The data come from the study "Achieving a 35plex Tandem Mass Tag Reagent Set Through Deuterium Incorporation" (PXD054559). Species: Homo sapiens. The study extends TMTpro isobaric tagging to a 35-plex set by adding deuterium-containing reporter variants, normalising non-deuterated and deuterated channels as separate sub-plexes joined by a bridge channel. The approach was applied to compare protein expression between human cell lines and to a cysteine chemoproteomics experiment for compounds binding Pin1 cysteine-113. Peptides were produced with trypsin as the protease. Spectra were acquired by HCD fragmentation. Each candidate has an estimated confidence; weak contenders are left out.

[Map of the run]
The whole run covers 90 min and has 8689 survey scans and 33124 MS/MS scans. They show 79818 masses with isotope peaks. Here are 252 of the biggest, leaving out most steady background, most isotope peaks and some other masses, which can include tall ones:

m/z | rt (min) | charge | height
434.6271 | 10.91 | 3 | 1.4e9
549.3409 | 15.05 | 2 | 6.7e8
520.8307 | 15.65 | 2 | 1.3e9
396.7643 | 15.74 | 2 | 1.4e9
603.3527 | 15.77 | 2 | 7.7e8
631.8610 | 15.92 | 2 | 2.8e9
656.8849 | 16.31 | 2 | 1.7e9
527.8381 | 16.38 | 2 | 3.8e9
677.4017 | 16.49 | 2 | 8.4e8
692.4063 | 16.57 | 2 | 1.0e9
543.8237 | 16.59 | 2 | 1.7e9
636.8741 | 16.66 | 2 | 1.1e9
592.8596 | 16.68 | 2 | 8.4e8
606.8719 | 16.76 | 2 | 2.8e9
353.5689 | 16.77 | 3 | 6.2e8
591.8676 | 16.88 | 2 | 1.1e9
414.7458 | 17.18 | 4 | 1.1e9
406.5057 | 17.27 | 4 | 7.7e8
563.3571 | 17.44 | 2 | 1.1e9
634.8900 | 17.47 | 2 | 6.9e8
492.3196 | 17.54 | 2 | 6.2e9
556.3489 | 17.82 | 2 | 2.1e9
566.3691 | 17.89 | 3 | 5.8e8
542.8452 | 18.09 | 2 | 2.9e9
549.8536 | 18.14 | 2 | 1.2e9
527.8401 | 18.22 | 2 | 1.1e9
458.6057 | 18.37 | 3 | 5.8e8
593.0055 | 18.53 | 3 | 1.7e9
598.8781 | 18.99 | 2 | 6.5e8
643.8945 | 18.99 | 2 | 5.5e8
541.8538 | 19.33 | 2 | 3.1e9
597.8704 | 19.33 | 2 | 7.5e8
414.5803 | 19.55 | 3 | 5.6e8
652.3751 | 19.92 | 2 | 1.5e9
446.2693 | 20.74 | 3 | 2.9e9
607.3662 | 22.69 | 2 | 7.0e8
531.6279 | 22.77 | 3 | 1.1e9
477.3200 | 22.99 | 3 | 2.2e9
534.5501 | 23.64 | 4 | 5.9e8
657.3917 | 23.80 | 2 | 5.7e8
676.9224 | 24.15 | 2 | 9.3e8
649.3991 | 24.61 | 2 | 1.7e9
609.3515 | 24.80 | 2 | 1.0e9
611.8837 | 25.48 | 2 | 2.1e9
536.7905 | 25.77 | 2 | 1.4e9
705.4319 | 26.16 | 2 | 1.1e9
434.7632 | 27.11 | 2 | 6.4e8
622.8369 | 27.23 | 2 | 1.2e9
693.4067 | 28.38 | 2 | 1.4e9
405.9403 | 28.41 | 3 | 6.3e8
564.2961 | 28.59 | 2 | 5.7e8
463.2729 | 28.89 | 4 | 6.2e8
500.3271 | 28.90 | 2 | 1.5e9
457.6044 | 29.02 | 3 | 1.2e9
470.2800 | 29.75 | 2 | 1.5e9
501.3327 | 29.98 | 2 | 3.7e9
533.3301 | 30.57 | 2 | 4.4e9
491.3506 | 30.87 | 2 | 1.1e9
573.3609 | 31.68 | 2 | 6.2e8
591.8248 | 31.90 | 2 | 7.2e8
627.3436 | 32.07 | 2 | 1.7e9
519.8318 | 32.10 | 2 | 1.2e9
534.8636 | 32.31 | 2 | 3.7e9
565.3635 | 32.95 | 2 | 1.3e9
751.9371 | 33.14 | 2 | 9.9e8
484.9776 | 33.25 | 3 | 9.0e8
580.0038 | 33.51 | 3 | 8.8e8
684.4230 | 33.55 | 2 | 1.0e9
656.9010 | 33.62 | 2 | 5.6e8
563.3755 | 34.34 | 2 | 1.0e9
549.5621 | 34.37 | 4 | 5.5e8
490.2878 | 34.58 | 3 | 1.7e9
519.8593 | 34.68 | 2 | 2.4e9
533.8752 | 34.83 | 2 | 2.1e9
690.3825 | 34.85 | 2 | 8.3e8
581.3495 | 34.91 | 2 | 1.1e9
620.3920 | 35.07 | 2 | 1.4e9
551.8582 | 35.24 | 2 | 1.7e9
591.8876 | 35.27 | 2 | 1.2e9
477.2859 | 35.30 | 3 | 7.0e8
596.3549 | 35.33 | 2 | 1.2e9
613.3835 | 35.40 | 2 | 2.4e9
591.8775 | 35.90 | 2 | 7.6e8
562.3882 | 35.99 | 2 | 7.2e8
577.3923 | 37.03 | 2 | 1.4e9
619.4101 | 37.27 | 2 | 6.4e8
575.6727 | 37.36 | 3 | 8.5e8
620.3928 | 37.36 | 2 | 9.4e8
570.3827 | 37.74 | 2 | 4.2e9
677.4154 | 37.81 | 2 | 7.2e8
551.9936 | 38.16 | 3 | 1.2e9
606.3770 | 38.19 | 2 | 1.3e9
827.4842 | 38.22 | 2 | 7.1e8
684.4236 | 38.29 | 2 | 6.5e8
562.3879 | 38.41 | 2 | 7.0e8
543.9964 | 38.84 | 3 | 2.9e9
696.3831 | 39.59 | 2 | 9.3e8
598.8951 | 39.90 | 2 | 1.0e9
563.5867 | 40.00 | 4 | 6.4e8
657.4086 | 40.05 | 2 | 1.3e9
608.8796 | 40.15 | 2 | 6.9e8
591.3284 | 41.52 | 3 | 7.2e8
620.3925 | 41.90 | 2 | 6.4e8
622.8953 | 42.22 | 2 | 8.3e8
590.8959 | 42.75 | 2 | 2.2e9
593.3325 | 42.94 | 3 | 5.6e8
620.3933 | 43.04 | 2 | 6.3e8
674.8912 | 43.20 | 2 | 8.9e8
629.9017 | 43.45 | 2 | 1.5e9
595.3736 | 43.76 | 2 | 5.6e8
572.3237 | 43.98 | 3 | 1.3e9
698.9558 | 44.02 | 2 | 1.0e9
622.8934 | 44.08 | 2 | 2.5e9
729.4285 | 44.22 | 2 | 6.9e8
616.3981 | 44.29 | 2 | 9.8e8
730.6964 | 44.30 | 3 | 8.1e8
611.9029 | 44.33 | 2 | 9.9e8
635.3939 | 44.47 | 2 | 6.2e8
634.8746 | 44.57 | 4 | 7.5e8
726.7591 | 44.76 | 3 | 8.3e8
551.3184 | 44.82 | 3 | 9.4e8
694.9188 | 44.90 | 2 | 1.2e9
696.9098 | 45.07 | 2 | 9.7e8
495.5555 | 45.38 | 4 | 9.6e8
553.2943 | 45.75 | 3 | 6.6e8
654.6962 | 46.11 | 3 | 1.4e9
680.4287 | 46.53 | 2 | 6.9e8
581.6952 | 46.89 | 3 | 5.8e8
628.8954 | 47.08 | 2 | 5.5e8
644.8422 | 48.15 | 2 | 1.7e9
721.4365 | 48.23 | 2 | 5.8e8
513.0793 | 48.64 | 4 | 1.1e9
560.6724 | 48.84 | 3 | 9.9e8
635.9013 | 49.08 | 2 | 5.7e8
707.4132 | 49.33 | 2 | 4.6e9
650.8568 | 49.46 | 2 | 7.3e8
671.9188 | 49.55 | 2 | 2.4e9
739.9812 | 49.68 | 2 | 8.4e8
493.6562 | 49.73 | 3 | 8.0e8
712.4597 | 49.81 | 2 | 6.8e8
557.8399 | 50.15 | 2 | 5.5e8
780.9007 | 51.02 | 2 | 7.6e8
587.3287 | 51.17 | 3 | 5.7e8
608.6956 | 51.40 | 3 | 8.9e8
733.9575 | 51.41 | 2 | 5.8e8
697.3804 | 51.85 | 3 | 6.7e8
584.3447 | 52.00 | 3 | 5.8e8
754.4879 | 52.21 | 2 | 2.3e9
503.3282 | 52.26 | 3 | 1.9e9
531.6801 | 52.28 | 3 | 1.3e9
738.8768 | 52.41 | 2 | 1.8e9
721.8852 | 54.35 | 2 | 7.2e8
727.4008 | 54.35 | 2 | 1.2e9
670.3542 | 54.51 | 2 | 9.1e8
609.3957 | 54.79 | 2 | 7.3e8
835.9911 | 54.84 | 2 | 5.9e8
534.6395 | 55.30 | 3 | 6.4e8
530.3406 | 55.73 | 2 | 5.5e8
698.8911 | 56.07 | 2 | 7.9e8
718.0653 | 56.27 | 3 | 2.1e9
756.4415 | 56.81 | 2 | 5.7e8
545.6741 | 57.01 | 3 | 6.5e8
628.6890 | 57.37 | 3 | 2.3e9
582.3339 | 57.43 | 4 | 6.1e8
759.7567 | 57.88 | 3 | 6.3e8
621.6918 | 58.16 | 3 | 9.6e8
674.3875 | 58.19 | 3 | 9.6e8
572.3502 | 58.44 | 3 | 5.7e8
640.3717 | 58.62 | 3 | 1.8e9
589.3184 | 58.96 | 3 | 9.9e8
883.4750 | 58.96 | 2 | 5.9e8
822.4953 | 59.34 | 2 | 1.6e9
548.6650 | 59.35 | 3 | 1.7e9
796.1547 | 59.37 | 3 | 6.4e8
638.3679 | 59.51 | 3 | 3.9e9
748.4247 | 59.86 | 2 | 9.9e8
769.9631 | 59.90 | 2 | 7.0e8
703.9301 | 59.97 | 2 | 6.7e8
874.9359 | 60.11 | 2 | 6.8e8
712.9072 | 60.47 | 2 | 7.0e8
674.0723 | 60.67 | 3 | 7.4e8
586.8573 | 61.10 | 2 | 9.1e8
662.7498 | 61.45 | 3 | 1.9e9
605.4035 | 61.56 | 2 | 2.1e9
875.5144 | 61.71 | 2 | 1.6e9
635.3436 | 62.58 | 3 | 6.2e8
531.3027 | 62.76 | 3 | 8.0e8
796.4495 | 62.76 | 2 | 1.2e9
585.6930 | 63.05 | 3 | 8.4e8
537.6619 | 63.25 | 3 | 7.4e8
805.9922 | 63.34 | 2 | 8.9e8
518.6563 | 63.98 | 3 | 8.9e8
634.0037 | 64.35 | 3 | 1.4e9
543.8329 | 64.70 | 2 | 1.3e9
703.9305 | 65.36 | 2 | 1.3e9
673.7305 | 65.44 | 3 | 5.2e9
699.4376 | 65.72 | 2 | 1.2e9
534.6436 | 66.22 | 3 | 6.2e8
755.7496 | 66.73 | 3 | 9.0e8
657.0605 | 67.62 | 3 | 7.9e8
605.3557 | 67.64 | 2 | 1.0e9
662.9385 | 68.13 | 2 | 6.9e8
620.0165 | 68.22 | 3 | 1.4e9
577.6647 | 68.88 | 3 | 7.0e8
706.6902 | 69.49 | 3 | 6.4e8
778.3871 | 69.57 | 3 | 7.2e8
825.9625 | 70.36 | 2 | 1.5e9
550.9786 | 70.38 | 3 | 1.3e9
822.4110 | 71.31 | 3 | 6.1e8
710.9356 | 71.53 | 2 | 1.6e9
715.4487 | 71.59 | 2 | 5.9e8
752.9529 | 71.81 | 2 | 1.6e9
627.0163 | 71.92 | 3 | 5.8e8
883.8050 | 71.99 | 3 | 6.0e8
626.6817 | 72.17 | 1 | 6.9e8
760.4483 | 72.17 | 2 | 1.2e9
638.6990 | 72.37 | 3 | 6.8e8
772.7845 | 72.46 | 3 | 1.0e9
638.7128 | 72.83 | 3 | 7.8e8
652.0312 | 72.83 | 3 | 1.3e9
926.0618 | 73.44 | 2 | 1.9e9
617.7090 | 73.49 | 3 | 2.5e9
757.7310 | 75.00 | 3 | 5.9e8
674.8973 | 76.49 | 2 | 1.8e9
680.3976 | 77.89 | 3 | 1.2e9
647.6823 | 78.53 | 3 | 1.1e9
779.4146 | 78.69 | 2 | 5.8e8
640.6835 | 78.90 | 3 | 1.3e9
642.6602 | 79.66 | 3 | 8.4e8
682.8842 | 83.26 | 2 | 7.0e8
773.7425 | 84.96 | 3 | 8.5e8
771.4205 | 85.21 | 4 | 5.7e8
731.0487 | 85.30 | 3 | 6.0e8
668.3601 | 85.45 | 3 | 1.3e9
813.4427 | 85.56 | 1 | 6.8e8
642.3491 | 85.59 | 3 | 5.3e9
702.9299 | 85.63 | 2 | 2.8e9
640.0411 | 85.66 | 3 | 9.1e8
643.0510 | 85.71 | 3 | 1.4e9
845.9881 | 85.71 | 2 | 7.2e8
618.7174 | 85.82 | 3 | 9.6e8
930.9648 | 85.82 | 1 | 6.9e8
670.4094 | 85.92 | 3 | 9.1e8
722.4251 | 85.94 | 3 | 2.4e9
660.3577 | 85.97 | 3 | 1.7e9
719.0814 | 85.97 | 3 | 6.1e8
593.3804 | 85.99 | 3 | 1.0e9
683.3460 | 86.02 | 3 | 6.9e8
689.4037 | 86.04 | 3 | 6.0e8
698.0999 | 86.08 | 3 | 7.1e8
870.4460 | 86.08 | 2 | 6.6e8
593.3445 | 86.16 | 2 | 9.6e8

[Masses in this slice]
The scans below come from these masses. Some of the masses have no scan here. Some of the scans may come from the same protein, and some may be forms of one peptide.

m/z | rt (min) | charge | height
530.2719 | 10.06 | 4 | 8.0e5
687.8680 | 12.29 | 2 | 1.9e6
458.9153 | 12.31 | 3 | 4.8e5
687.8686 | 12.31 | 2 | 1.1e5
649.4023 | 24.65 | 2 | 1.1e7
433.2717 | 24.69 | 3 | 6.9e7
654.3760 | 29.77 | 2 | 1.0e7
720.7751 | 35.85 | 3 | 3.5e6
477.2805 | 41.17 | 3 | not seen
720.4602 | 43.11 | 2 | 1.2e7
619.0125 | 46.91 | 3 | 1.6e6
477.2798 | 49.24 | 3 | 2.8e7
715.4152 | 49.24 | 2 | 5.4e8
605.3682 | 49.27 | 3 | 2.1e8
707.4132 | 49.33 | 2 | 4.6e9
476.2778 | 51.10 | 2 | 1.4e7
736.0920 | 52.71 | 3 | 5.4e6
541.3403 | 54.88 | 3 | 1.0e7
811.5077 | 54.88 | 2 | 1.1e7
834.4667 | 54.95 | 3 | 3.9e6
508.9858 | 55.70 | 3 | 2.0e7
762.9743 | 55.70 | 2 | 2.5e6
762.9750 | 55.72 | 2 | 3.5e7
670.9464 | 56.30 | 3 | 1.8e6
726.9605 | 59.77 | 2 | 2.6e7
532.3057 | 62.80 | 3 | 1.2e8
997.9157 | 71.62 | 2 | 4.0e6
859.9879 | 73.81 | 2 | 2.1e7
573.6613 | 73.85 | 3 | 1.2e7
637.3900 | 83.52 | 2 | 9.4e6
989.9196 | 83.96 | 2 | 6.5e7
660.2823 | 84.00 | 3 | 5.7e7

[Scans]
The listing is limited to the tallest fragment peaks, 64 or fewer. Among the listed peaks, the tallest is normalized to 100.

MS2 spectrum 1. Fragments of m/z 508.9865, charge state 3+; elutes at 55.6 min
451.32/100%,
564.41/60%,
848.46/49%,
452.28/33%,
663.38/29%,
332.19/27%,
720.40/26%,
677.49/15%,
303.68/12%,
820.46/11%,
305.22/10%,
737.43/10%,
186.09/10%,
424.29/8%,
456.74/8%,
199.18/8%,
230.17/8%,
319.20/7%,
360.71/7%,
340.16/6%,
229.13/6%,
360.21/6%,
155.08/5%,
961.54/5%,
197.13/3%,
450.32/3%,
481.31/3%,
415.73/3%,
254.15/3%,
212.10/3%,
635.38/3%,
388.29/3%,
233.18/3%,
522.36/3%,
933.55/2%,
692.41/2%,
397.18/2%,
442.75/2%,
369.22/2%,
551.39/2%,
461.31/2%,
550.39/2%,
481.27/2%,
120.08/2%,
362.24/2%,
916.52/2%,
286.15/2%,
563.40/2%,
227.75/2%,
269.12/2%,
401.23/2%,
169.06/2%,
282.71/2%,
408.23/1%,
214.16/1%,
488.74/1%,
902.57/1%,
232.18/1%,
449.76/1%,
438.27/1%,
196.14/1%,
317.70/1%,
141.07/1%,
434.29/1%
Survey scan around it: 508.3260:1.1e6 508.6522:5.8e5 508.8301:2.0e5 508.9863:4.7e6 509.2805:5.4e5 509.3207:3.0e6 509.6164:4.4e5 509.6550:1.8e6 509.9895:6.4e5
Marked peaks: y1 +K[+304.2071] 451.32 | y2 +I 564.41 | y2 2+ 282.71 | y3 +L 677.49 | b1 +[+304.2071]-F 452.28 | b4 +GPG 663.38 | b5 +G 720.40 | b6 +Q 848.46 | b7 +L 961.54 | y1-NH3 434.29 | y6-NH3 902.57 | a1 424.29 | a2 481.31 | a4 635.38 | a5 692.41 | a6 820.46 | a7 933.55 | int. GP 155.08 | int. GQ 186.09 | int. GPG 212.10 | int. GPGG 269.12 | int. PGGQ 340.16 | Imm-F 120.08 | tag ion 305.22
Hits:
  [+304.2071]-FGPGGQLIK[+304.2071]: high, 99%
Protein: Protein transport protein Sec16A (SEC16A, O15027)

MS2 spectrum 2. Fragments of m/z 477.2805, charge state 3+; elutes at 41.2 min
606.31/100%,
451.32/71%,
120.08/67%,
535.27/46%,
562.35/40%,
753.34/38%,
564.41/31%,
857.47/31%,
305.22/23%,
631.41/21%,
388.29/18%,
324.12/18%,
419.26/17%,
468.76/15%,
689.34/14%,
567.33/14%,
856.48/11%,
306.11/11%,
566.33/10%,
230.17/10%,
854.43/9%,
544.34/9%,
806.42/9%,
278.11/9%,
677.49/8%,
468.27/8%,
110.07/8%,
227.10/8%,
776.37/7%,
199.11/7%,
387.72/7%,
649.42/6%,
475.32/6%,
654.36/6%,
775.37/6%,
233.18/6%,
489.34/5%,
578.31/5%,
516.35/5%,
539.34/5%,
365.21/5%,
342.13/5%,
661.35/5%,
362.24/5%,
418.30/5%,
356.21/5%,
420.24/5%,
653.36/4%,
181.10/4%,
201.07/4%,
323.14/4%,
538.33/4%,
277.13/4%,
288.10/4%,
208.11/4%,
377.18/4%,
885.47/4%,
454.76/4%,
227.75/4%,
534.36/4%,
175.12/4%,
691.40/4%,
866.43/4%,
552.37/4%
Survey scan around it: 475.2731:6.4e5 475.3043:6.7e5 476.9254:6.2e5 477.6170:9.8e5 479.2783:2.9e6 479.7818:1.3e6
Marked peaks: y1 +K[+304.2071] 451.32 | y2 +L 564.41 | y3 +L 677.49 | b1 +[+304.2071]-D 420.24 | b2 +D 535.27 | b3 +A 606.31 | b4 +M[+15.9949] 753.34 | b5 +L 866.43 | b4-CH4SO 689.34 | a3 578.31 | tag ion 305.22
Hits:
  [+304.2071]-DDAM[+15.9949]LLK[+304.2071]: high, 99%
Protein: 60 kDa heat shock protein, mitochondrial (HSPD1, P10809)

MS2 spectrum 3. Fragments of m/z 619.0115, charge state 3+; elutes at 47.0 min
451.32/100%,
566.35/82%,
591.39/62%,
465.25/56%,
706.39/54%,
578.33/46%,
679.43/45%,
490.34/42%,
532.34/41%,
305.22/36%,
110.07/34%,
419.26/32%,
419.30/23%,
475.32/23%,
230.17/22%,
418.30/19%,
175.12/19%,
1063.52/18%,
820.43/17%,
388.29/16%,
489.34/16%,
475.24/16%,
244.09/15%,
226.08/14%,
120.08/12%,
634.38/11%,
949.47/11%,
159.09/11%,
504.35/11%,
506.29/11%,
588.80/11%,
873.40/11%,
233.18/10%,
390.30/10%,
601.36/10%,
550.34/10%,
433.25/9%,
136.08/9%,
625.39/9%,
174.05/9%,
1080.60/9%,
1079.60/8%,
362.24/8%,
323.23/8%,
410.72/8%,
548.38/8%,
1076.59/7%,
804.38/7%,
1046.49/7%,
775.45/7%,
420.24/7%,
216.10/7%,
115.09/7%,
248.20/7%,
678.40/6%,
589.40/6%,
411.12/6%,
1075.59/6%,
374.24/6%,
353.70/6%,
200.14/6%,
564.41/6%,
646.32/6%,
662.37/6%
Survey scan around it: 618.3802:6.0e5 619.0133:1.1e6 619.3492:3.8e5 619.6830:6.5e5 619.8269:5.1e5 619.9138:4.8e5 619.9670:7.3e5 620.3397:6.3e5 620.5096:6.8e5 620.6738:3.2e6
Marked peaks: y1 +K[+304.2071] 451.32 | y2 +D 566.35 | y3 +I 679.43 | b1 +[+304.2071]-C[+57.0215] 465.25 | b2 +L 578.33 | b3 +Q 706.39 | b4 +N 820.43 | b5 +E 949.47 | b6 +N 1063.52 | b6-NH3 1046.49 | a2 550.34 | a3 678.40 | tag ion 305.22
Hits:
  [+304.2071]-C[+57.0215]LQNENLIDK[+304.2071]: high, 99%
Protein: Protein transport protein Sec16A (SEC16A, O15027)

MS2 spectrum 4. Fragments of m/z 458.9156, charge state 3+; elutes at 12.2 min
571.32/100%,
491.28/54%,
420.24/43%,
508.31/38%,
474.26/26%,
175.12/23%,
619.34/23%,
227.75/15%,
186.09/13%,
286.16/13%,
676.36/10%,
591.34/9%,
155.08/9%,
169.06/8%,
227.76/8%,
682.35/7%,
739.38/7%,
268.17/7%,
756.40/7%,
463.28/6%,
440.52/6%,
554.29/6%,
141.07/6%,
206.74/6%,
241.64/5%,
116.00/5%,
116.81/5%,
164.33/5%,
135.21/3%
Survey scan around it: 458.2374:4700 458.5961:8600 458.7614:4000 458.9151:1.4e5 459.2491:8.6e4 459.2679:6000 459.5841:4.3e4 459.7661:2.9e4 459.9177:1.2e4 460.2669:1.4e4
Marked peaks: y1 +R 175.12 | y4 +GLE 474.26 | y5 +P 571.32 | y5 2+ 286.16 | y7 +GQ 756.40 | b1 +[+304.2071]-D 420.24 | b2 +A 491.28 | b3 +Q 619.34 | b4 +G 676.36 | y5-NH3 554.29 | y6-NH3 682.35 | y7-NH3 739.38 | a2 463.28 | a3 591.34 | int. PG 155.08 | int. QG 186.09 | int. PGL 268.17
Hits:
  [+304.2071]-DAQGQPGLER: high, 99%
Protein: Protein transport protein Sec16A (SEC16A, O15027)

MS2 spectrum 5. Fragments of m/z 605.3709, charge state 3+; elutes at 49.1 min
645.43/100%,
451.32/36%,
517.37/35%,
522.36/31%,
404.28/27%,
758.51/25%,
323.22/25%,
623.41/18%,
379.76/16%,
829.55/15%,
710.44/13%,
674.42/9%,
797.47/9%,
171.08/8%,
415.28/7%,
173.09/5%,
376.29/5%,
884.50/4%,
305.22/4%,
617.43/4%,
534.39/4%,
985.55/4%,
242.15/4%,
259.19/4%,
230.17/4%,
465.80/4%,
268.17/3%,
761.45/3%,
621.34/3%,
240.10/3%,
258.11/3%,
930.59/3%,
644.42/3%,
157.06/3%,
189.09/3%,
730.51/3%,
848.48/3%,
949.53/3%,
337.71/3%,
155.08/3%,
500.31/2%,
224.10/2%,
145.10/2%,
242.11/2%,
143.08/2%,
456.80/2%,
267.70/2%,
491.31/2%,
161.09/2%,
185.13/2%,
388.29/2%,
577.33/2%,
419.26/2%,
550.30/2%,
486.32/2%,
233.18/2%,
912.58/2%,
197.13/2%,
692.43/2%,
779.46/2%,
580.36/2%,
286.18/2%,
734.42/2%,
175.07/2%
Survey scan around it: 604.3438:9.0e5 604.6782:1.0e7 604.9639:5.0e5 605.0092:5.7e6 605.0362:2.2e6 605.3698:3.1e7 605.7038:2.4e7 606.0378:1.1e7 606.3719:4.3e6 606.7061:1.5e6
Marked peaks: y1 +K[+304.2071] 451.32 | y2 +A 522.36 | y3 +T 623.41 | y4 +S 710.44 | y5 +S 797.47 | y6 +S 884.50 | y7 +T 985.55 | b1 +[+304.2071]-V 404.28 | b2 +I 517.37 | b3 +Q 645.43 | b4 +I 758.51 | b5 +A 829.55 | b6 +T 930.59 | y4-H2O 692.43 | y5-H2O 779.46 | b6-H2O 912.58 | a1 376.29 | a3 617.43 | a4 730.51 | int. AT-CO 145.10 | int. AT-H2O 155.08 | int. SS-H2O 157.06 | int. TS-CO 161.09 | int. TS-H2O 171.08 | int. AT 173.09 | int. SS 175.07 | int. IA 185.13 | int. TS 189.09 | int. IQ 242.15 | int. IAT-H2O 268.17 | int. IAT 286.18 | tag ion 305.22
Hits:
  [+304.2071]-VIQIATSSSTAK[+304.2071]: high, 99%
Protein: ATP-dependent RNA helicase DHX30 (DHX30, Q7L2E3)

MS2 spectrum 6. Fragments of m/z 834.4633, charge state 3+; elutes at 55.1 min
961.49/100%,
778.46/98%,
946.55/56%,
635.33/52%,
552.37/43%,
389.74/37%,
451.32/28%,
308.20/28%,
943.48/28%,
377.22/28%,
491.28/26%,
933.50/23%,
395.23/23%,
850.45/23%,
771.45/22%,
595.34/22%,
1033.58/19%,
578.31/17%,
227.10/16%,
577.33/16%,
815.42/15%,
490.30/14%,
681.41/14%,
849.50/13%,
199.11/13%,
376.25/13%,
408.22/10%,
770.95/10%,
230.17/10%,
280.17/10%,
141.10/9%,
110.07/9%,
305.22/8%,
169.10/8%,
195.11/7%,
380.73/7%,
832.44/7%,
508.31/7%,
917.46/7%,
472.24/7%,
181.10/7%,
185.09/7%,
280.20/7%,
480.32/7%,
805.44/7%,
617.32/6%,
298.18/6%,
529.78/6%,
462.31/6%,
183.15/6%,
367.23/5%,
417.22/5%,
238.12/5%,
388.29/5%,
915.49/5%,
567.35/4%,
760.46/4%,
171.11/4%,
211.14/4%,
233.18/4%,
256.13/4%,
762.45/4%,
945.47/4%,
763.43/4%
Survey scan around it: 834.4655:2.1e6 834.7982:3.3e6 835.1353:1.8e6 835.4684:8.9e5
Marked peaks: y1 +K[+304.2071] 451.32 | y2 +T 552.37 | y3 +E 681.41 | y4 +P 778.46 | y4 2+ 389.74 | y5 +A 849.50 | y6 +P 946.55 | y7 +S 1033.58 | y12 2+ 770.95 | b1 +[+304.2071]-A 376.25 | b2 +D 491.28 | b3 +S 578.31 | b4 +G 635.33 | b7 +PTQ 961.49 | y4-H2O 760.46 | y4-H2O 2+ 380.73 | b4-H2O 617.32 | b6-H2O 815.42 | b7-H2O 943.48 | a7 933.50 | int. PA-CO 141.10 | int. PA 169.10 | int. PT-CO 171.11 | int. PT-H2O 181.10 | int. PL-CO 183.15 | int. SP 185.09 | int. PP 195.11 | int. PT 199.11 | int. PL 211.14 | int. PE 227.10 | int. GPT-H2O 238.12 | int. GPT 256.13 | int. PLS-H2O 280.17 | int. PLS 298.18 | int. PPL 308.20 | int. PPLS 395.23 | int. PPLSL 508.31 | int. PPLSLS 595.34 | tag ion 305.22
Hits:
  [+304.2071]-ADSGPTQPPLSLSPAPETK[+304.2071]: high, 99%
Protein: Protein transport protein Sec16A (SEC16A, O15027)

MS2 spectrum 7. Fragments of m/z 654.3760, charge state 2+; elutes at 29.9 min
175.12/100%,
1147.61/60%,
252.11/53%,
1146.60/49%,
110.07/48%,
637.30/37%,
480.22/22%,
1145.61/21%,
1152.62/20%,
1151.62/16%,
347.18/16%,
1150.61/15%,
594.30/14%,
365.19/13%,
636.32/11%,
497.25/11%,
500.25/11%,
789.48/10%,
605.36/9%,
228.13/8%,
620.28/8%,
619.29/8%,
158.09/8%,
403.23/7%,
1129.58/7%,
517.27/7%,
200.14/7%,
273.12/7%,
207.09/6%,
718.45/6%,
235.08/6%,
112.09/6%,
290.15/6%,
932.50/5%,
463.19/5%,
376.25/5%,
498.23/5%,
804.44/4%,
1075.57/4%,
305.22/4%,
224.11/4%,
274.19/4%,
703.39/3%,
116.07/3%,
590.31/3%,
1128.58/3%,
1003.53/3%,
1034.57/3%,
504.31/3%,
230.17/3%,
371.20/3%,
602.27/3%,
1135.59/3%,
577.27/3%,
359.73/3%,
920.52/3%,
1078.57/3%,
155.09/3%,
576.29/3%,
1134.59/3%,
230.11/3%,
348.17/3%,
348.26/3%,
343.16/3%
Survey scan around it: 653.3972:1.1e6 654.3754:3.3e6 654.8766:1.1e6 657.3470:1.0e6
Marked peaks: y1 +R 175.12 | y2 +V 274.19 | y5 +AMN 590.31 | y6 +L 703.39 | y7 +T 804.44 | y8 +Q 932.50 | b1 +[+304.2071]-A 376.25 | b2 +Q 504.31 | b3 +T 605.36 | b4 +L 718.45 | b5 +A 789.48 | b6 +M 920.52 | b7 +N 1034.57 | y1-NH3 158.09 | y3-NH3 371.20 | a1 348.26 | Imm-R-NH3 112.09 | tag ion 305.22
Hits:
  [+304.2071]-AQTLAMNVR: high, 99%
Protein: MHC class I polypeptide-related sequence A (MICA, Q29983)

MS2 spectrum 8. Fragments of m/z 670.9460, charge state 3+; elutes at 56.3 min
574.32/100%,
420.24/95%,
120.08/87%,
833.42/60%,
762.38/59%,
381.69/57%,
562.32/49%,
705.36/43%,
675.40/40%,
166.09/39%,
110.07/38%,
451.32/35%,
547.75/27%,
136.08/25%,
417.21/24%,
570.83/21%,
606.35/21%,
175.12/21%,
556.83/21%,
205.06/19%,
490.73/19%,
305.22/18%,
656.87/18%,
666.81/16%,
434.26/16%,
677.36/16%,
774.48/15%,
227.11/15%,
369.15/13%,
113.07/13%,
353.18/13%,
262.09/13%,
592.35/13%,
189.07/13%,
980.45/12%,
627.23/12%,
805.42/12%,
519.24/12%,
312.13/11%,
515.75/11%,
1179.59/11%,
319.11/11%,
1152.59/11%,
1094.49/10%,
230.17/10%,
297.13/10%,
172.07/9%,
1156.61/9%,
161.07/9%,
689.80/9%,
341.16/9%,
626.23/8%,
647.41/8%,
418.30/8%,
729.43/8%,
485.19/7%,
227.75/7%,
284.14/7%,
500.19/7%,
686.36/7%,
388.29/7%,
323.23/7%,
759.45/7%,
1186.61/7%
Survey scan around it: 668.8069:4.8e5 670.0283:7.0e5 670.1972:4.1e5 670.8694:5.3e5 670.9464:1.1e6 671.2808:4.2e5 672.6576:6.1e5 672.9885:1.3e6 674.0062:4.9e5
Marked peaks: y1 +F 166.09 | y2 +M 297.13 | b1 +[+304.2071]-D 420.24 | b3 +PG 574.32 | b4 +M 705.36 | b5 +G 762.38 | b6 +A 833.42 | b7 +M[+15.9949] 980.45 | b9 +GG 1094.49 | a4 677.36 | a6 805.42 | int. GGG 172.07 | int. M[+15.9949]GG 262.09 | int. GGM[+15.9949]G 319.11 | Imm-F 120.08 | tag ion 305.22
Hits:
  [+304.2071]-DPGMGAM[+15.9949]GGM[+15.9949]GGGMGGGMF: low, 45%
  [+304.2071]-DPGMGAM[+15.9949]GGMGGGM[+15.9949]GGGMF: low, 45%
  [+304.2071]-DPGMGAM[+15.9949]GGMGGGMGGGM[+15.9949]F: very low, 5%
Positional isomers that this scan does not fully resolve.
Protein: 60 kDa heat shock protein, mitochondrial (HSPD1, P10809)

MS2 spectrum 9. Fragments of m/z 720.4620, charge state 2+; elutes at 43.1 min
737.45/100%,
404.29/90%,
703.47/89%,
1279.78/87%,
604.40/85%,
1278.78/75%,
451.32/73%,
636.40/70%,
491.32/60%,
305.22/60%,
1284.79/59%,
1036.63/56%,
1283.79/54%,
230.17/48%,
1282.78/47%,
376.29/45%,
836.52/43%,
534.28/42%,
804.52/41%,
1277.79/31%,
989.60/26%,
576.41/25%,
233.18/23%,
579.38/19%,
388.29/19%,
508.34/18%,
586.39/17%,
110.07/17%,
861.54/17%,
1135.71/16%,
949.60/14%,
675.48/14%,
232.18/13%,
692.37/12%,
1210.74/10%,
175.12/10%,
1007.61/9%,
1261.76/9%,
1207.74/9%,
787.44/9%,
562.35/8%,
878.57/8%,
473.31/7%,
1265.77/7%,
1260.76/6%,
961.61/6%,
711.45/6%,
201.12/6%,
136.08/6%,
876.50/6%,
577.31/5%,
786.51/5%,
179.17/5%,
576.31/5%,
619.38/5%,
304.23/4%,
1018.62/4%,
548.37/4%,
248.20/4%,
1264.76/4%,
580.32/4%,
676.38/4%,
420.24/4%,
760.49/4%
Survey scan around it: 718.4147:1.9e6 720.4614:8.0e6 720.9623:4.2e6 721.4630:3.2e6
Marked peaks: y1 +K[+304.2071] 451.32 | y2 +Q 579.38 | y3 +G 636.40 | y4 +T 737.45 | y5 +V 836.52 | y6 +L 949.60 | y7 +S 1036.63 | b1 +[+304.2071]-V 404.29 | b2 +S 491.32 | b3 +L 604.40 | b4 +V 703.47 | b5 +T 804.52 | b6 +G 861.54 | b7 +Q 989.60 | y2-NH3 562.35 | y3-NH3 619.38 | y7-H2O 1018.62 | b2-H2O 473.31 | b3-H2O 586.39 | b5-H2O 786.51 | a1 376.29 | a3 576.41 | a4 675.48 | a7 961.61 | precursor-H2O 2+ 711.45 | int. SL 201.12 | tag ion 305.22
Hits:
  [+304.2071]-VSLVTGQK[+304.2071]: high, 99%
Protein: ATP-dependent RNA helicase DDX51 (DDX51, Q8N8A6)

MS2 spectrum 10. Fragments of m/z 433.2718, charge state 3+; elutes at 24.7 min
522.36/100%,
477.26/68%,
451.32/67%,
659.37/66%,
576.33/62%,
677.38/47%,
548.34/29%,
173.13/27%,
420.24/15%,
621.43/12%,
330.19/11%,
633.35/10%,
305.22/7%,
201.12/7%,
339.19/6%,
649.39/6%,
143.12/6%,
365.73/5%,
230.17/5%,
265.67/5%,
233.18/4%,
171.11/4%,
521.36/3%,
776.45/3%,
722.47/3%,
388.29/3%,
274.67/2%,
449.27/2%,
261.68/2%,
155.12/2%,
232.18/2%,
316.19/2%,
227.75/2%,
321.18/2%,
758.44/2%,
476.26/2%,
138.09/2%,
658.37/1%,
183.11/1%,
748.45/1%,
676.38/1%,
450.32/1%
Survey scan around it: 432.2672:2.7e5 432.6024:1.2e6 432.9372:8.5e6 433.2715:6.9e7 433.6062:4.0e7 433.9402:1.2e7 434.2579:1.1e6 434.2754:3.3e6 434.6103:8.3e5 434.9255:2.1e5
Marked peaks: y1 +K[+304.2071] 451.32 | y2 +A 522.36 | y2 2+ 261.68 | y3 +V 621.43 | y4 +T 722.47 | b1 +[+304.2071]-D 420.24 | b2 +G 477.26 | b3 +V 576.33 | b4 +T 677.38 | b5 +V 776.45 | b4-H2O 659.37 | b5-H2O 758.44 | a2 449.27 | a3 548.34 | a4 649.39 | a5 748.45 | int. VA-CO 143.12 | int. VA 171.11 | int. VT-CO 173.13 | int. VT-H2O 183.11 | int. VT 201.12 | tag ion 305.22
Hits:
  [+304.2071]-DGVTVAK[+304.2071]: high, 99%
Protein: 60 kDa heat shock protein, mitochondrial (HSPD1, P10809)

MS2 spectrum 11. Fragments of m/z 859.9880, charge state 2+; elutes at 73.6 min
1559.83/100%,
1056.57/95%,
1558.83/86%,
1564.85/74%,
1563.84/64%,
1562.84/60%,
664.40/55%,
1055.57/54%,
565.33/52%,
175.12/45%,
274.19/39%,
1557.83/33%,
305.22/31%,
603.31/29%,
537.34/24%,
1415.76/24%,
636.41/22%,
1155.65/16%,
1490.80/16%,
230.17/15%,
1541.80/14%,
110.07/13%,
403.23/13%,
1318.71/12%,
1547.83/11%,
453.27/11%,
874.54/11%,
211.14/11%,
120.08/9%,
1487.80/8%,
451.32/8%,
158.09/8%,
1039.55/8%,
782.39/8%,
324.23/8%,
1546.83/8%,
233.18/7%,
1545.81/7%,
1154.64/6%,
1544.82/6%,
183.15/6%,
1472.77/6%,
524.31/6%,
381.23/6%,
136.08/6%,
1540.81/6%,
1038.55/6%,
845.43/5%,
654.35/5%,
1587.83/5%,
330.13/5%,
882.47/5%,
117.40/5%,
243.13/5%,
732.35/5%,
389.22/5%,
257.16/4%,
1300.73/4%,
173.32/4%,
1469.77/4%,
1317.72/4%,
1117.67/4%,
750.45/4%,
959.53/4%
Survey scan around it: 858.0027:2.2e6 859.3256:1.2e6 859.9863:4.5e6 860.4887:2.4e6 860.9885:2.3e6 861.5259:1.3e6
Marked peaks: y1 +R 175.12 | y2 +V 274.19 | y3 +E 403.23 | y5 +AE 603.31 | y6 +E 732.35 | y7 +L 845.43 | y9 +PL 1055.57 | y10 +V 1154.64 | b2 +[+304.2071]-PY 565.33 | b3 +V 664.40 | b5 +PL 874.54 | y1-NH3 158.09 | y2-NH3 257.16 | y9-NH3 1038.55 | a2 537.34 | a3 636.41 | int. PLL 324.23 | int. EAE 330.13 | int. PLLE 453.27 | int. PLLEA 524.31 | Imm-Y 136.08 | tag ion 305.22
Hits:
  [+304.2071]-PYVPLLEAEEVR: high, 99%
Protein: ATP-dependent RNA helicase DHX30 (DHX30, Q7L2E3)

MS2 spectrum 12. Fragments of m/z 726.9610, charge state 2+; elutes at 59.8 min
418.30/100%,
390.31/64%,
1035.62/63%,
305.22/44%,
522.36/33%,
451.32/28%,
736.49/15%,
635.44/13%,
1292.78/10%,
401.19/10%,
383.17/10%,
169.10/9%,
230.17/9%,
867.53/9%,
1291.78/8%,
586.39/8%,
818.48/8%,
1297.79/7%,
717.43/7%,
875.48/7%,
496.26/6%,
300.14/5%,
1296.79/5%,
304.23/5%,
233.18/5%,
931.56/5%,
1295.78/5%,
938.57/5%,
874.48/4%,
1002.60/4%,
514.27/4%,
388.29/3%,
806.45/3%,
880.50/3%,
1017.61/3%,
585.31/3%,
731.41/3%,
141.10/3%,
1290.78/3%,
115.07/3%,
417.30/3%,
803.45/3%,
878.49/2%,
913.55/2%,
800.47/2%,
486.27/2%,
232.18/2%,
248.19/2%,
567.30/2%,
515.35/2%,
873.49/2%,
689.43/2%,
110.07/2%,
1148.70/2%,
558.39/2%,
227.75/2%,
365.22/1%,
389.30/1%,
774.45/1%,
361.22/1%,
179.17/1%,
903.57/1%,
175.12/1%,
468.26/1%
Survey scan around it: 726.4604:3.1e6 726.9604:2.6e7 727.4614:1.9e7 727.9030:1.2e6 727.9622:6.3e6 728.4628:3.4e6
Marked peaks: y1 +K[+304.2071] 451.32 | y2 +A 522.36 | y3 +I 635.44 | y4 +T 736.49 | y5 +M 867.53 | y6 +A 938.57 | y7 +P 1035.62 | b1 +[+304.2071]-I 418.30 | b2 +P 515.35 | b3 +A 586.39 | b4 +M 717.43 | b5 +T 818.48 | b6 +I 931.56 | b7 +A 1002.60 | y7-H2O 1017.61 | b5-H2O 800.47 | b6-H2O 913.55 | a1 390.31 | a3 558.39 | a4 689.43 | a6 903.57 | int. PA-CO 141.10 | int. PA 169.10 | int. PAM 300.14 | int. PAMT 401.19 | int. PAMTI 514.27 | int. PAMTIA 585.31 | tag ion 305.22
Hits:
  [+304.2071]-IPAMTIAK[+304.2071]: high, 99%
Protein: 60 kDa heat shock protein, mitochondrial (HSPD1, P10809)

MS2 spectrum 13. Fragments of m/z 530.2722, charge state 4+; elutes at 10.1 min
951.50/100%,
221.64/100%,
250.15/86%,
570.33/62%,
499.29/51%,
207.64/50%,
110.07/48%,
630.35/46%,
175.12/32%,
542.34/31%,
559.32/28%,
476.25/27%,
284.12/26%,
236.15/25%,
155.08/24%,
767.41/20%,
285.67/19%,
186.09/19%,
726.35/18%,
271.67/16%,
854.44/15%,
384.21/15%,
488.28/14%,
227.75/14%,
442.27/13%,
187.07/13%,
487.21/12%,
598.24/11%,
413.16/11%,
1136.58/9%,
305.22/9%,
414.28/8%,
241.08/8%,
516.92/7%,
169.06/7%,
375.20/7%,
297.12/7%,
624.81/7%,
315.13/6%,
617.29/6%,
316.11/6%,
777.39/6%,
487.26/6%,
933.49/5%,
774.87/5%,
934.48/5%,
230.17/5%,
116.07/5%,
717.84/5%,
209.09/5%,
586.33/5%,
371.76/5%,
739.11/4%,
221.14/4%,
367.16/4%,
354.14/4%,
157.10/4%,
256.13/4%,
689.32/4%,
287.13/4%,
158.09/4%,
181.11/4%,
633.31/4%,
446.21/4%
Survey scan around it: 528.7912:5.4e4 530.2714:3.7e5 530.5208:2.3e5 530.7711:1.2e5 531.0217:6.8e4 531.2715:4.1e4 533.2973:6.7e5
Marked peaks: y1 +R 175.12 | y3 +AE 375.20 | y4 +L 488.28 | y5 +A 559.32 | y6 +A 630.35 | y7 +H 767.41 | y7 2+ 384.21 | y8 +S 854.44 | y9 +P 951.50 | y9 2+ 476.25 | y11 +GQ 1136.58 | y12 2+ +E 633.31 | y14 2+ +GE 726.35 | y15 2+ +P 774.87 | y15 3+ 516.92 | b1 +[+304.2071]-H 442.27 | b1 2+ 221.64 | b2 +G 499.29 | b2 2+ 250.15 | b3 +A 570.33 | b3 2+ 285.67 | y1-NH3 158.09 | y2-NH3 287.13 | y9-H2O 933.49 | y9-NH3 934.48 | y13-NH3 2+ 689.32 | y14-NH3 2+ 717.84 | a1 414.28 | a3 542.34 | int. PG 155.08 | int. GE-H2O 169.06 | int. GQ 186.09 | int. GE 187.07 | int. PGE 284.12 | int. EGQ-H2O 297.12 | int. EGQ 315.13 | int. GEE 316.11 | int. PGEE 413.16 | int. PGEEGQ 598.24 | Imm-H 110.07 | tag ion 305.22
Hits:
  [+304.2071]-HGAPGEEGQPSHAALAER: high, 99%
Protein: Speckle targeted PIP5K1A-regulated poly(A) polymerase (TUT1, Q9H6E5)

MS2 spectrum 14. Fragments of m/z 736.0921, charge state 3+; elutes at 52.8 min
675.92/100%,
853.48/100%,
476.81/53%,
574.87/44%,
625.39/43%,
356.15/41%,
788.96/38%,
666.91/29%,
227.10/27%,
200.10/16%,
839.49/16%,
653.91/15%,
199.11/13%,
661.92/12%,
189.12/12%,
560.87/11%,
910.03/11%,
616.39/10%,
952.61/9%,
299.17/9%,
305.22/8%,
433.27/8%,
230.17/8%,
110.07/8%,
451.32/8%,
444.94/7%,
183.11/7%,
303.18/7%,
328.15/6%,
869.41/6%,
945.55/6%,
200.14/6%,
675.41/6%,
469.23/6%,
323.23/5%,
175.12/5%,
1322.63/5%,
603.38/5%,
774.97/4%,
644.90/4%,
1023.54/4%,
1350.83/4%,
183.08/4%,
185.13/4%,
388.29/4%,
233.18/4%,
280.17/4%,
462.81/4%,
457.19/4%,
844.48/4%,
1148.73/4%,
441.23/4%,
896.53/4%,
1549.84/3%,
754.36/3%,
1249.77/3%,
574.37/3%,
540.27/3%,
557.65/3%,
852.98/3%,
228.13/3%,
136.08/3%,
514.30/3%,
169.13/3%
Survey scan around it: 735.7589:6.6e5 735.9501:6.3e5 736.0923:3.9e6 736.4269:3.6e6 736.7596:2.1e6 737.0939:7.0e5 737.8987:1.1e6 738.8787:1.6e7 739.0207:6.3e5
Marked peaks: y2 +VA 189.12 | b1 +[+304.2071]-Q 433.27 | b3 +SK[+304.2071] 952.61 | b3 2+ 476.81 | b5 +PV 1148.73 | b5 2+ 574.87 | b6 +T 1249.77 | b6 2+ 625.39 | b7 +T 1350.83 | b7 2+ 675.92 | b9 2+ +PE 788.96 | b10 2+ +E 853.48 | b11 2+ +I 910.03 | b12 2+ +A 945.55 | y3-H2O 299.17 | b6-H2O 2+ 616.39 | b7-H2O 2+ 666.91 | b10-H2O 2+ 844.48 | int. IA 185.13 | int. TP 199.11 | int. AQ 200.10 | int. QV-CO 200.14 | int. PE 227.10 | int. QV 228.13 | int. TPE 328.15 | int. PEE 356.15 | int. TPEE 457.19 | int. PEEI 469.23 | int. PEEIA 540.27 | tag ion 305.22
Hits:
  [+304.2071]-QSK[+304.2071]PVTTPEEIAQVA: high, 99%
Protein: 60 kDa heat shock protein, mitochondrial (HSPD1, P10809)

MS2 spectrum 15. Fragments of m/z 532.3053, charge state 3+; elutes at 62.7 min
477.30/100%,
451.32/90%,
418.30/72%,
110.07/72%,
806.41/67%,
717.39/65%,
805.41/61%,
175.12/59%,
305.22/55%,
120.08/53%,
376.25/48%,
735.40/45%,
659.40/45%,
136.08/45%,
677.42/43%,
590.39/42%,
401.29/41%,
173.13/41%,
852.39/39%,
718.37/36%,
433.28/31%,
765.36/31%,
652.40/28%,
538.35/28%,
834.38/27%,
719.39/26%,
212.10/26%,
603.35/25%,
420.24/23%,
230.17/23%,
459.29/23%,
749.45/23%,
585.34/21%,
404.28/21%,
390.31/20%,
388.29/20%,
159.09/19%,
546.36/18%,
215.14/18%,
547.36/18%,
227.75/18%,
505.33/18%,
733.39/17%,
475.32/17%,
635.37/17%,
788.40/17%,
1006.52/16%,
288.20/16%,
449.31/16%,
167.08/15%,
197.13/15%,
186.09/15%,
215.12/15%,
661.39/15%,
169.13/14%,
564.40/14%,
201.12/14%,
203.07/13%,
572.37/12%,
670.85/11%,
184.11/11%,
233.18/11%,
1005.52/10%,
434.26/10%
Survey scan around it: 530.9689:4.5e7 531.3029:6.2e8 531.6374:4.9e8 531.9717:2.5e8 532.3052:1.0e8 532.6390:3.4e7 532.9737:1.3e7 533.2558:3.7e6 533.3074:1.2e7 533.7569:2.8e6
Marked peaks: y1 +R 175.12 | y2 +L 288.20 | y3 +L 401.29 | y5 +SD 603.35 | y6 +D 718.37 | y7 +S 805.41 | y9 +SL 1005.52 | b1 +[+304.2071]-A 376.25 | b2 +T 477.30 | b3 +I 590.39 | b4 +S 677.42 | y5-H2O 585.34 | b2-H2O 459.29 | b3-H2O 572.37 | b4-H2O 659.40 | a2 449.31 | tag ion 305.22
Hits:
  [+304.2071]-ATISLSDSDLLR: high, 99%
Protein: ATP-dependent RNA helicase DHX30 (DHX30, Q7L2E3)

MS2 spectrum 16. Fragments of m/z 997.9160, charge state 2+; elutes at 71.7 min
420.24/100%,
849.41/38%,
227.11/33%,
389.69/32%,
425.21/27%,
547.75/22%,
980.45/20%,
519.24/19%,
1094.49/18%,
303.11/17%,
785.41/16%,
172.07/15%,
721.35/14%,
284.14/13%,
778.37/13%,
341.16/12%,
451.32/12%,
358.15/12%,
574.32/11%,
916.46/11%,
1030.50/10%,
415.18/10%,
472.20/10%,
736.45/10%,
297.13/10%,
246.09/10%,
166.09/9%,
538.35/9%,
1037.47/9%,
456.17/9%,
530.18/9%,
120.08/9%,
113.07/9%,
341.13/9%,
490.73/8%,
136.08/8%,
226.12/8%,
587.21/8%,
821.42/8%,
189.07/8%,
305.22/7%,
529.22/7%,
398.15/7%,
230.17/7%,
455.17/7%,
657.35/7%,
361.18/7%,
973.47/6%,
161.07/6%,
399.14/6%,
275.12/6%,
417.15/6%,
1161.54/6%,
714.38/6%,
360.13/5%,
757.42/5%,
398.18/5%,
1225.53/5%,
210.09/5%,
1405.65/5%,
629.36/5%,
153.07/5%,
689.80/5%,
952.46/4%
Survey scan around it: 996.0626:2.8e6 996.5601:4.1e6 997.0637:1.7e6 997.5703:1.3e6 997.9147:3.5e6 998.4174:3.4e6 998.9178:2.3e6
Marked peaks: y1 +F 166.09 | y2 +M 297.13 | b1 +[+304.2071]-D 420.24 | b3 +PG 574.32 | b4 +M[+15.9949] 721.35 | b5 +G 778.37 | b6 +A 849.41 | b7 +M 980.45 | b8 +G 1037.47 | b9 +G 1094.49 | b10 +M 1225.53 | b4-CH4SO 657.35 | b5-CH4SO 714.38 | b6-CH4SO 785.41 | b7-CH4SO 916.46 | b8-CH4SO 973.47 | b9-CH4SO 1030.50 | b10-CH4SO 1161.54 | a6 821.42 | a7 952.46 | int. GGG 172.07 | int. MGG 246.09 | int. GGMG 303.11 | Imm-F 120.08 | tag ion 305.22
Hits:
  [+304.2071]-DPGM[+15.9949]GAMGGMGGGMGGGMF: high, 99%
Protein: 60 kDa heat shock protein, mitochondrial (HSPD1, P10809)

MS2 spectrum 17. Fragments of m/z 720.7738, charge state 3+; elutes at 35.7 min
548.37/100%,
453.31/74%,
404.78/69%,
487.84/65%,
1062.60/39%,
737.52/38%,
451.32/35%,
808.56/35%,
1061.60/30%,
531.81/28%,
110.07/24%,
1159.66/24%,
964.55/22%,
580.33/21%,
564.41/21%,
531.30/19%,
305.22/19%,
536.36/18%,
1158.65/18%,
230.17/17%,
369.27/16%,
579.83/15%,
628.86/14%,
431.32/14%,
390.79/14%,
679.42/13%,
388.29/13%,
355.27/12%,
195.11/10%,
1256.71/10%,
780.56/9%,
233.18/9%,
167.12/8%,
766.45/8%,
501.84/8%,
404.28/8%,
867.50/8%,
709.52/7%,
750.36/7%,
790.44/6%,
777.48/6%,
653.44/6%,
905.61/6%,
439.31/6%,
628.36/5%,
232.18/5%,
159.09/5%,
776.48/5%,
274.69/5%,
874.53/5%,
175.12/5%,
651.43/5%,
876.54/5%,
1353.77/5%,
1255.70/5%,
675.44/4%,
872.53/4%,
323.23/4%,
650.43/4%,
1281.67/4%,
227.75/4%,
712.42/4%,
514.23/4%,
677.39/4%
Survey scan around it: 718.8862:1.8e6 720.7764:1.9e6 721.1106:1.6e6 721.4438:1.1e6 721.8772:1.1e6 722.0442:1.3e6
Marked peaks: y1 +K[+304.2071] 451.32 | y2 +P 548.37 | y2 2+ 274.69 | y3 +M 679.42 | y4 +S 766.45 | y5 +T 867.50 | y6 +P 964.55 | y7 +P 1061.60 | y7 2+ 531.30 | y8 +P 1158.65 | y8 2+ 579.83 | y9 +P 1255.70 | y9 2+ 628.36 | b1 +[+304.2071]-K[+304.2071] 737.52 | b1 2+ 369.27 | b2 +A 808.56 | b2 2+ 404.78 | b3 +P 905.61 | b3 2+ 453.31 | b4 2+ +P 501.84 | a1 709.52 | a2 780.56 | int. PP-CO 167.12 | int. PP 195.11 | int. PPTSM 514.23 | tag ion 305.22 | y7 isotope 1062.60 | y8 isotope 1159.66
Hits:
  [+304.2071]-K[+304.2071]APPPPPTSMPK[+304.2071]: high, 99%
Protein: Protein transport protein Sec16A (SEC16A, O15027)

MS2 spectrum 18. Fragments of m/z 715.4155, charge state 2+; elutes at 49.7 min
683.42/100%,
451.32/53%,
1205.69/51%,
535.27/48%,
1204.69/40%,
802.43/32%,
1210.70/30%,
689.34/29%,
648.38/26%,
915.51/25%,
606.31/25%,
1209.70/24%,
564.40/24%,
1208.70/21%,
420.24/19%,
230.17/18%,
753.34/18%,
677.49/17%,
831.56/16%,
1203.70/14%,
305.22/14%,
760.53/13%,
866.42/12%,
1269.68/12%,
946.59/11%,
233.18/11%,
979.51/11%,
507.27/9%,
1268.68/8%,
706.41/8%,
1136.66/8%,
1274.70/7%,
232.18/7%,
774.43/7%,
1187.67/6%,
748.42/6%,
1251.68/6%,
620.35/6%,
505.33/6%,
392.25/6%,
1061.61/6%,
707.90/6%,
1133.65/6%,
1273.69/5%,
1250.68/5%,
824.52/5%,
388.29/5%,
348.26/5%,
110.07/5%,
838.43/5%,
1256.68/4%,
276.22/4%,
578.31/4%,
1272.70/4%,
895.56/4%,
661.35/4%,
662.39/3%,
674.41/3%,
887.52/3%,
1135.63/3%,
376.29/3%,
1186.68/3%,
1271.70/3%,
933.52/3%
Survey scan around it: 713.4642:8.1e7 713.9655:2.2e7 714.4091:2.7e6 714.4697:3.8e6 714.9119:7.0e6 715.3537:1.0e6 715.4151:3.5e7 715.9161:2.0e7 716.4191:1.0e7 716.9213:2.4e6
Same neutral mass as scan 2, at another charge, but 9 min later. Recurring here: that scan's b1, b2, b3, b4, b5, y1, y2 and y3.
Marked peaks: y1 +K[+304.2071] 451.32 | y2 +L 564.40 | y3 +L 677.49 | y4 +M[+15.9949] 824.52 | y5 +A 895.56 | b1 +[+304.2071]-D 420.24 | b2 +D 535.27 | b3 +A 606.31 | b4 +M[+15.9949] 753.34 | b5 +L 866.42 | b6 +L 979.51 | y4-CH4SO 760.53 | y5-CH4SO 831.56 | y6-CH4SO 946.59 | b4-CH4SO 689.34 | b5-CH4SO 802.43 | b6-CH4SO 915.51 | a1 392.25 | a2 507.27 | a3 578.31 | a5 838.43 | precursor-CH4SO 2+ 683.42 | precursor-H2O 2+ 706.41 | tag ion 305.22
Hits:
  [+304.2071]-DDAM[+15.9949]LLK[+304.2071]: high, 99%
Protein: 60 kDa heat shock protein, mitochondrial (HSPD1, P10809)

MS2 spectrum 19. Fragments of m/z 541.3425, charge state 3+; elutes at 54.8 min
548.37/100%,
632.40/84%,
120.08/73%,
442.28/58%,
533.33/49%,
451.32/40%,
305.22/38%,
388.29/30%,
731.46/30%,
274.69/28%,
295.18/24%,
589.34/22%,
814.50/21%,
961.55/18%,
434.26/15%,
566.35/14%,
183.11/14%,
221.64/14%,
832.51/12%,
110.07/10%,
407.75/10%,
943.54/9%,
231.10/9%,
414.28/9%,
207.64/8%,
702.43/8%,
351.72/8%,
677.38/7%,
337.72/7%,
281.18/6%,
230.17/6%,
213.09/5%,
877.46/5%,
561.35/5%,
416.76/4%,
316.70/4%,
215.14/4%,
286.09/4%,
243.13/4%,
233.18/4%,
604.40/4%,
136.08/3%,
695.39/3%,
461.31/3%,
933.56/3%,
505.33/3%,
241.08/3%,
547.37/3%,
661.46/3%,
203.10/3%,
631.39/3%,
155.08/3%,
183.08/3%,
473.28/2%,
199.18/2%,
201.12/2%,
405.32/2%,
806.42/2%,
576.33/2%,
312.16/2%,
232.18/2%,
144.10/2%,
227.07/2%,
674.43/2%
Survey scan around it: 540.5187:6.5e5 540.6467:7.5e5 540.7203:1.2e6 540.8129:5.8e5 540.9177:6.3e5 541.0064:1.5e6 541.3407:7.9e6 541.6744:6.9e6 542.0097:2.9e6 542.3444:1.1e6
Marked peaks: y1 +K[+304.2071] 451.32 | y2 +P 548.37 | y2 2+ 274.69 | y3 +I 661.46 | b1 +[+304.2071]-E 434.26 | b2 +V 533.33 | b3 +V 632.40 | b4 +V 731.46 | b5 +T 832.51 | b6 +E 961.55 | b5-H2O 814.50 | b6-H2O 943.54 | a2 505.33 | a3 604.40 | a6 933.56 | int. VT-H2O 183.11 | int. VT 201.12 | int. TE-CO 203.10 | int. TE-H2O 213.09 | int. EI-CO 215.14 | int. TE 231.10 | int. EI 243.13 | tag ion 305.22
Hits:
  [+304.2071]-EVVVTEIPK[+304.2071]: high, 99%
Protein: 60 kDa heat shock protein, mitochondrial (HSPD1, P10809)

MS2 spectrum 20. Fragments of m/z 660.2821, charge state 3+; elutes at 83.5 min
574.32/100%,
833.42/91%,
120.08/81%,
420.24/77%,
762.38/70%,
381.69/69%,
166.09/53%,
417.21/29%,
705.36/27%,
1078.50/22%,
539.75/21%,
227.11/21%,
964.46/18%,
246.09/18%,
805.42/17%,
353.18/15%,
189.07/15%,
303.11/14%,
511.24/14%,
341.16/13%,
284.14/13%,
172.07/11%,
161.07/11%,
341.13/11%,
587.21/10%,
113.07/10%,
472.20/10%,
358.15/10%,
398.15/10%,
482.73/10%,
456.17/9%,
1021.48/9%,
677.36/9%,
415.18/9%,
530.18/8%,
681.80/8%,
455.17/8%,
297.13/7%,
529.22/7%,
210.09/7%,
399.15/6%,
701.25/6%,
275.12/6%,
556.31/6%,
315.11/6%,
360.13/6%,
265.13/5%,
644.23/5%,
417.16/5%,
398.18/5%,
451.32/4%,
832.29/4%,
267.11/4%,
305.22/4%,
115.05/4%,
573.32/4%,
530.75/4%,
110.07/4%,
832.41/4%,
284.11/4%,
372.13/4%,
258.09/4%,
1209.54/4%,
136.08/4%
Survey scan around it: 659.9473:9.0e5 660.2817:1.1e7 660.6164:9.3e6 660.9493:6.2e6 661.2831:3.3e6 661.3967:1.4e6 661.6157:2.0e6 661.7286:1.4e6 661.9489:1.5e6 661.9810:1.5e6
Compared with scan 16, this peptide measures about 15.99 Da lighter. The peaks in common include that scan's b1, b3, y1 and y2. Shifted by that mass: that scan's b4 to 705.36, b5 to 762.38, b6 to 833.42, b7 to 964.46, b8 to 1021.48.
Marked peaks: y1 +F 166.09 | y2 +M 297.13 | b1 +[+304.2071]-D 420.24 | b3 +PG 574.32 | b4 +M 705.36 | b5 +G 762.38 | b6 +A 833.42 | b7 +M 964.46 | b8 +G 1021.48 | b9 +G 1078.50 | b10 +M 1209.54 | b3-H2O 556.31 | a4 677.36 | a6 805.42 | int. GG 115.05 | int. GM-CO 161.07 | int. GGG 172.07 | int. GM 189.07 | int. GMG 246.09 | int. GGMG 303.11 | Imm-F 120.08 | tag ion 305.22
Hits:
  [+304.2071]-DPGMGAMGGMGGGMGGGMF: high, 99%
Protein: 60 kDa heat shock protein, mitochondrial (HSPD1, P10809)

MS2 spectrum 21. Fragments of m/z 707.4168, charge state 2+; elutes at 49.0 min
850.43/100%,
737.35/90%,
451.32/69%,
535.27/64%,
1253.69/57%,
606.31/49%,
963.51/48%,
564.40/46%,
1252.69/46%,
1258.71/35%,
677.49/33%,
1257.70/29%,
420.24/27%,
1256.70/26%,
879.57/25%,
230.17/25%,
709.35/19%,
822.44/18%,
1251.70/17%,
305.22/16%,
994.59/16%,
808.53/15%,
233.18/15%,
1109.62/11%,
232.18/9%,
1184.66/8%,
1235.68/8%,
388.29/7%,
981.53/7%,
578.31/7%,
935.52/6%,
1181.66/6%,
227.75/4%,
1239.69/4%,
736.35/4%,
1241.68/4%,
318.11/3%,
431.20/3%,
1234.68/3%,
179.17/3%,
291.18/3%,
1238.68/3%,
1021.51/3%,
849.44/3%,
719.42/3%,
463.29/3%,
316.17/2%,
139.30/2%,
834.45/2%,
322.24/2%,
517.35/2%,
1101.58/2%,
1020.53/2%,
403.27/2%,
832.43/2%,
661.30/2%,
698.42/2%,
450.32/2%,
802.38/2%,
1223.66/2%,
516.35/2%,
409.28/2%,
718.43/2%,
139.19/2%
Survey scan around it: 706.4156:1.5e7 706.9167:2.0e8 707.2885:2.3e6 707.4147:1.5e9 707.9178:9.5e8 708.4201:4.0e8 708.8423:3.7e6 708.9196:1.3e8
Relative to scan 18, this peptide measures about 16.00 Da lighter. Shared peaks include that scan's b1, b2, b3, y1, y2 and y3. Shifted by that mass: that scan's b4 to 737.35, b5 to 850.43, b6 to 963.51, y4 to 808.53, y5 to 879.57.
Marked peaks: y1 +K[+304.2071] 451.32 | y2 +L 564.40 | y3 +L 677.49 | y4 +M 808.53 | y5 +A 879.57 | y6 +D 994.59 | b1 +[+304.2071]-D 420.24 | b2 +D 535.27 | b3 +A 606.31 | b4 +M 737.35 | b5 +L 850.43 | b6 +L 963.51 | b5-H2O 832.43 | a3 578.31 | a4 709.35 | a5 822.44 | a6 935.52 | precursor-H2O 2+ 698.42 | int. AML 316.17 | int. DAM 318.11 | int. DAML 431.20 | tag ion 305.22
Hits:
  [+304.2071]-DDAMLLK[+304.2071]: high, 99%
Protein: 60 kDa heat shock protein, mitochondrial (HSPD1, P10809)

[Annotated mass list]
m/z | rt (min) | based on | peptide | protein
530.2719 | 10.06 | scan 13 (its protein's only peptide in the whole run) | [+304.2071]-HGAPGEEGQPSHAALAER | TUT1 (rests on one peptide)
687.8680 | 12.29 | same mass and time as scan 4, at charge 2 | [+304.2071]-DAQGQPGLER | SEC16A
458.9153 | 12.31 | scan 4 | [+304.2071]-DAQGQPGLER | SEC16A
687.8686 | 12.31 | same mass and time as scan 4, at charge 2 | [+304.2071]-DAQGQPGLER | SEC16A
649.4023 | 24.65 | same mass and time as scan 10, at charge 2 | [+304.2071]-DGVTVAK[+304.2071] | HSPD1
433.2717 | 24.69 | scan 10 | [+304.2071]-DGVTVAK[+304.2071] | HSPD1
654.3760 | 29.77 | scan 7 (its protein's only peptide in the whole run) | [+304.2071]-AQTLAMNVR | MICA (rests on one peptide)
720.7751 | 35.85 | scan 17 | [+304.2071]-K[+304.2071]APPPPPTSMPK[+304.2071] | SEC16A
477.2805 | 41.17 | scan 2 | [+304.2071]-DDAM[+15.9949]LLK[+304.2071] | HSPD1
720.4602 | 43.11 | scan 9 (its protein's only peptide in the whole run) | [+304.2071]-VSLVTGQK[+304.2071] | DDX51 (rests on one peptide)
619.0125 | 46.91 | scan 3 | [+304.2071]-C[+57.0215]LQNENLIDK[+304.2071] | SEC16A
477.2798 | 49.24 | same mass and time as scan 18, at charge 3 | [+304.2071]-DDAM[+15.9949]LLK[+304.2071] | HSPD1
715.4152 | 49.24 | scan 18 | [+304.2071]-DDAM[+15.9949]LLK[+304.2071] | HSPD1
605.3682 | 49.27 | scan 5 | [+304.2071]-VIQIATSSSTAK[+304.2071] | DHX30
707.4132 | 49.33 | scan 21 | [+304.2071]-DDAMLLK[+304.2071] | HSPD1
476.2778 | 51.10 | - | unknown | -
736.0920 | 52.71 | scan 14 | [+304.2071]-QSK[+304.2071]PVTTPEEIAQVA | HSPD1
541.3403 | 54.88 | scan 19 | [+304.2071]-EVVVTEIPK[+304.2071] | HSPD1
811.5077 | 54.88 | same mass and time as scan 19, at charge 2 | [+304.2071]-EVVVTEIPK[+304.2071] | HSPD1
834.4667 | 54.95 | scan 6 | [+304.2071]-ADSGPTQPPLSLSPAPETK[+304.2071] | SEC16A
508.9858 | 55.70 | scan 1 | [+304.2071]-FGPGGQLIK[+304.2071] | SEC16A
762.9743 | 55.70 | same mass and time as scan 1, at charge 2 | [+304.2071]-FGPGGQLIK[+304.2071] | SEC16A
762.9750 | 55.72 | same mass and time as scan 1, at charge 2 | [+304.2071]-FGPGGQLIK[+304.2071] | SEC16A
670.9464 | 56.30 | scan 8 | [+304.2071]-DPGMGAM[+15.9949]GGM[+15.9949]GGGMGGGMF (site uncertain) | HSPD1
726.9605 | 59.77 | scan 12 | [+304.2071]-IPAMTIAK[+304.2071] | HSPD1
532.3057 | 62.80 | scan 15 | [+304.2071]-ATISLSDSDLLR | DHX30
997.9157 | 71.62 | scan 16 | [+304.2071]-DPGM[+15.9949]GAMGGMGGGMGGGMF | HSPD1
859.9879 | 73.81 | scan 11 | [+304.2071]-PYVPLLEAEEVR | DHX30
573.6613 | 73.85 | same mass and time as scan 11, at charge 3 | [+304.2071]-PYVPLLEAEEVR | DHX30
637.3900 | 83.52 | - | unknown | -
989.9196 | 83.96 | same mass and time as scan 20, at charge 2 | [+304.2071]-DPGMGAMGGMGGGMGGGMF | HSPD1
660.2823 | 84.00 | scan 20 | [+304.2071]-DPGMGAMGGMGGGMGGGMF | HSPD1

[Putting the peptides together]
- Scans 1, 3, 4, 6 and 17: 5 peptides of Protein transport protein Sec16A (SEC16A, O15027). These scans cover residues 1047-1056, 1454-1462, 1522-1531, 2071-2089 and 2151-2162 of its 2357 residues.
- Scans 2, 8, 10, 12, 14, 16, 18, 19, 20 and 21: 6 peptides of 60 kDa heat shock protein, mitochondrial (HSPD1, P10809). These scans cover residues 76-82, 158-172, 353-359, 474-481, 543-551 and 555-573 of its 573 residues.
- Scans 5, 11 and 15: 3 peptides of ATP-dependent RNA helicase DHX30 (DHX30, Q7L2E3). These scans cover residues 252-263, 401-412 and 1116-1127 of its 1194 residues.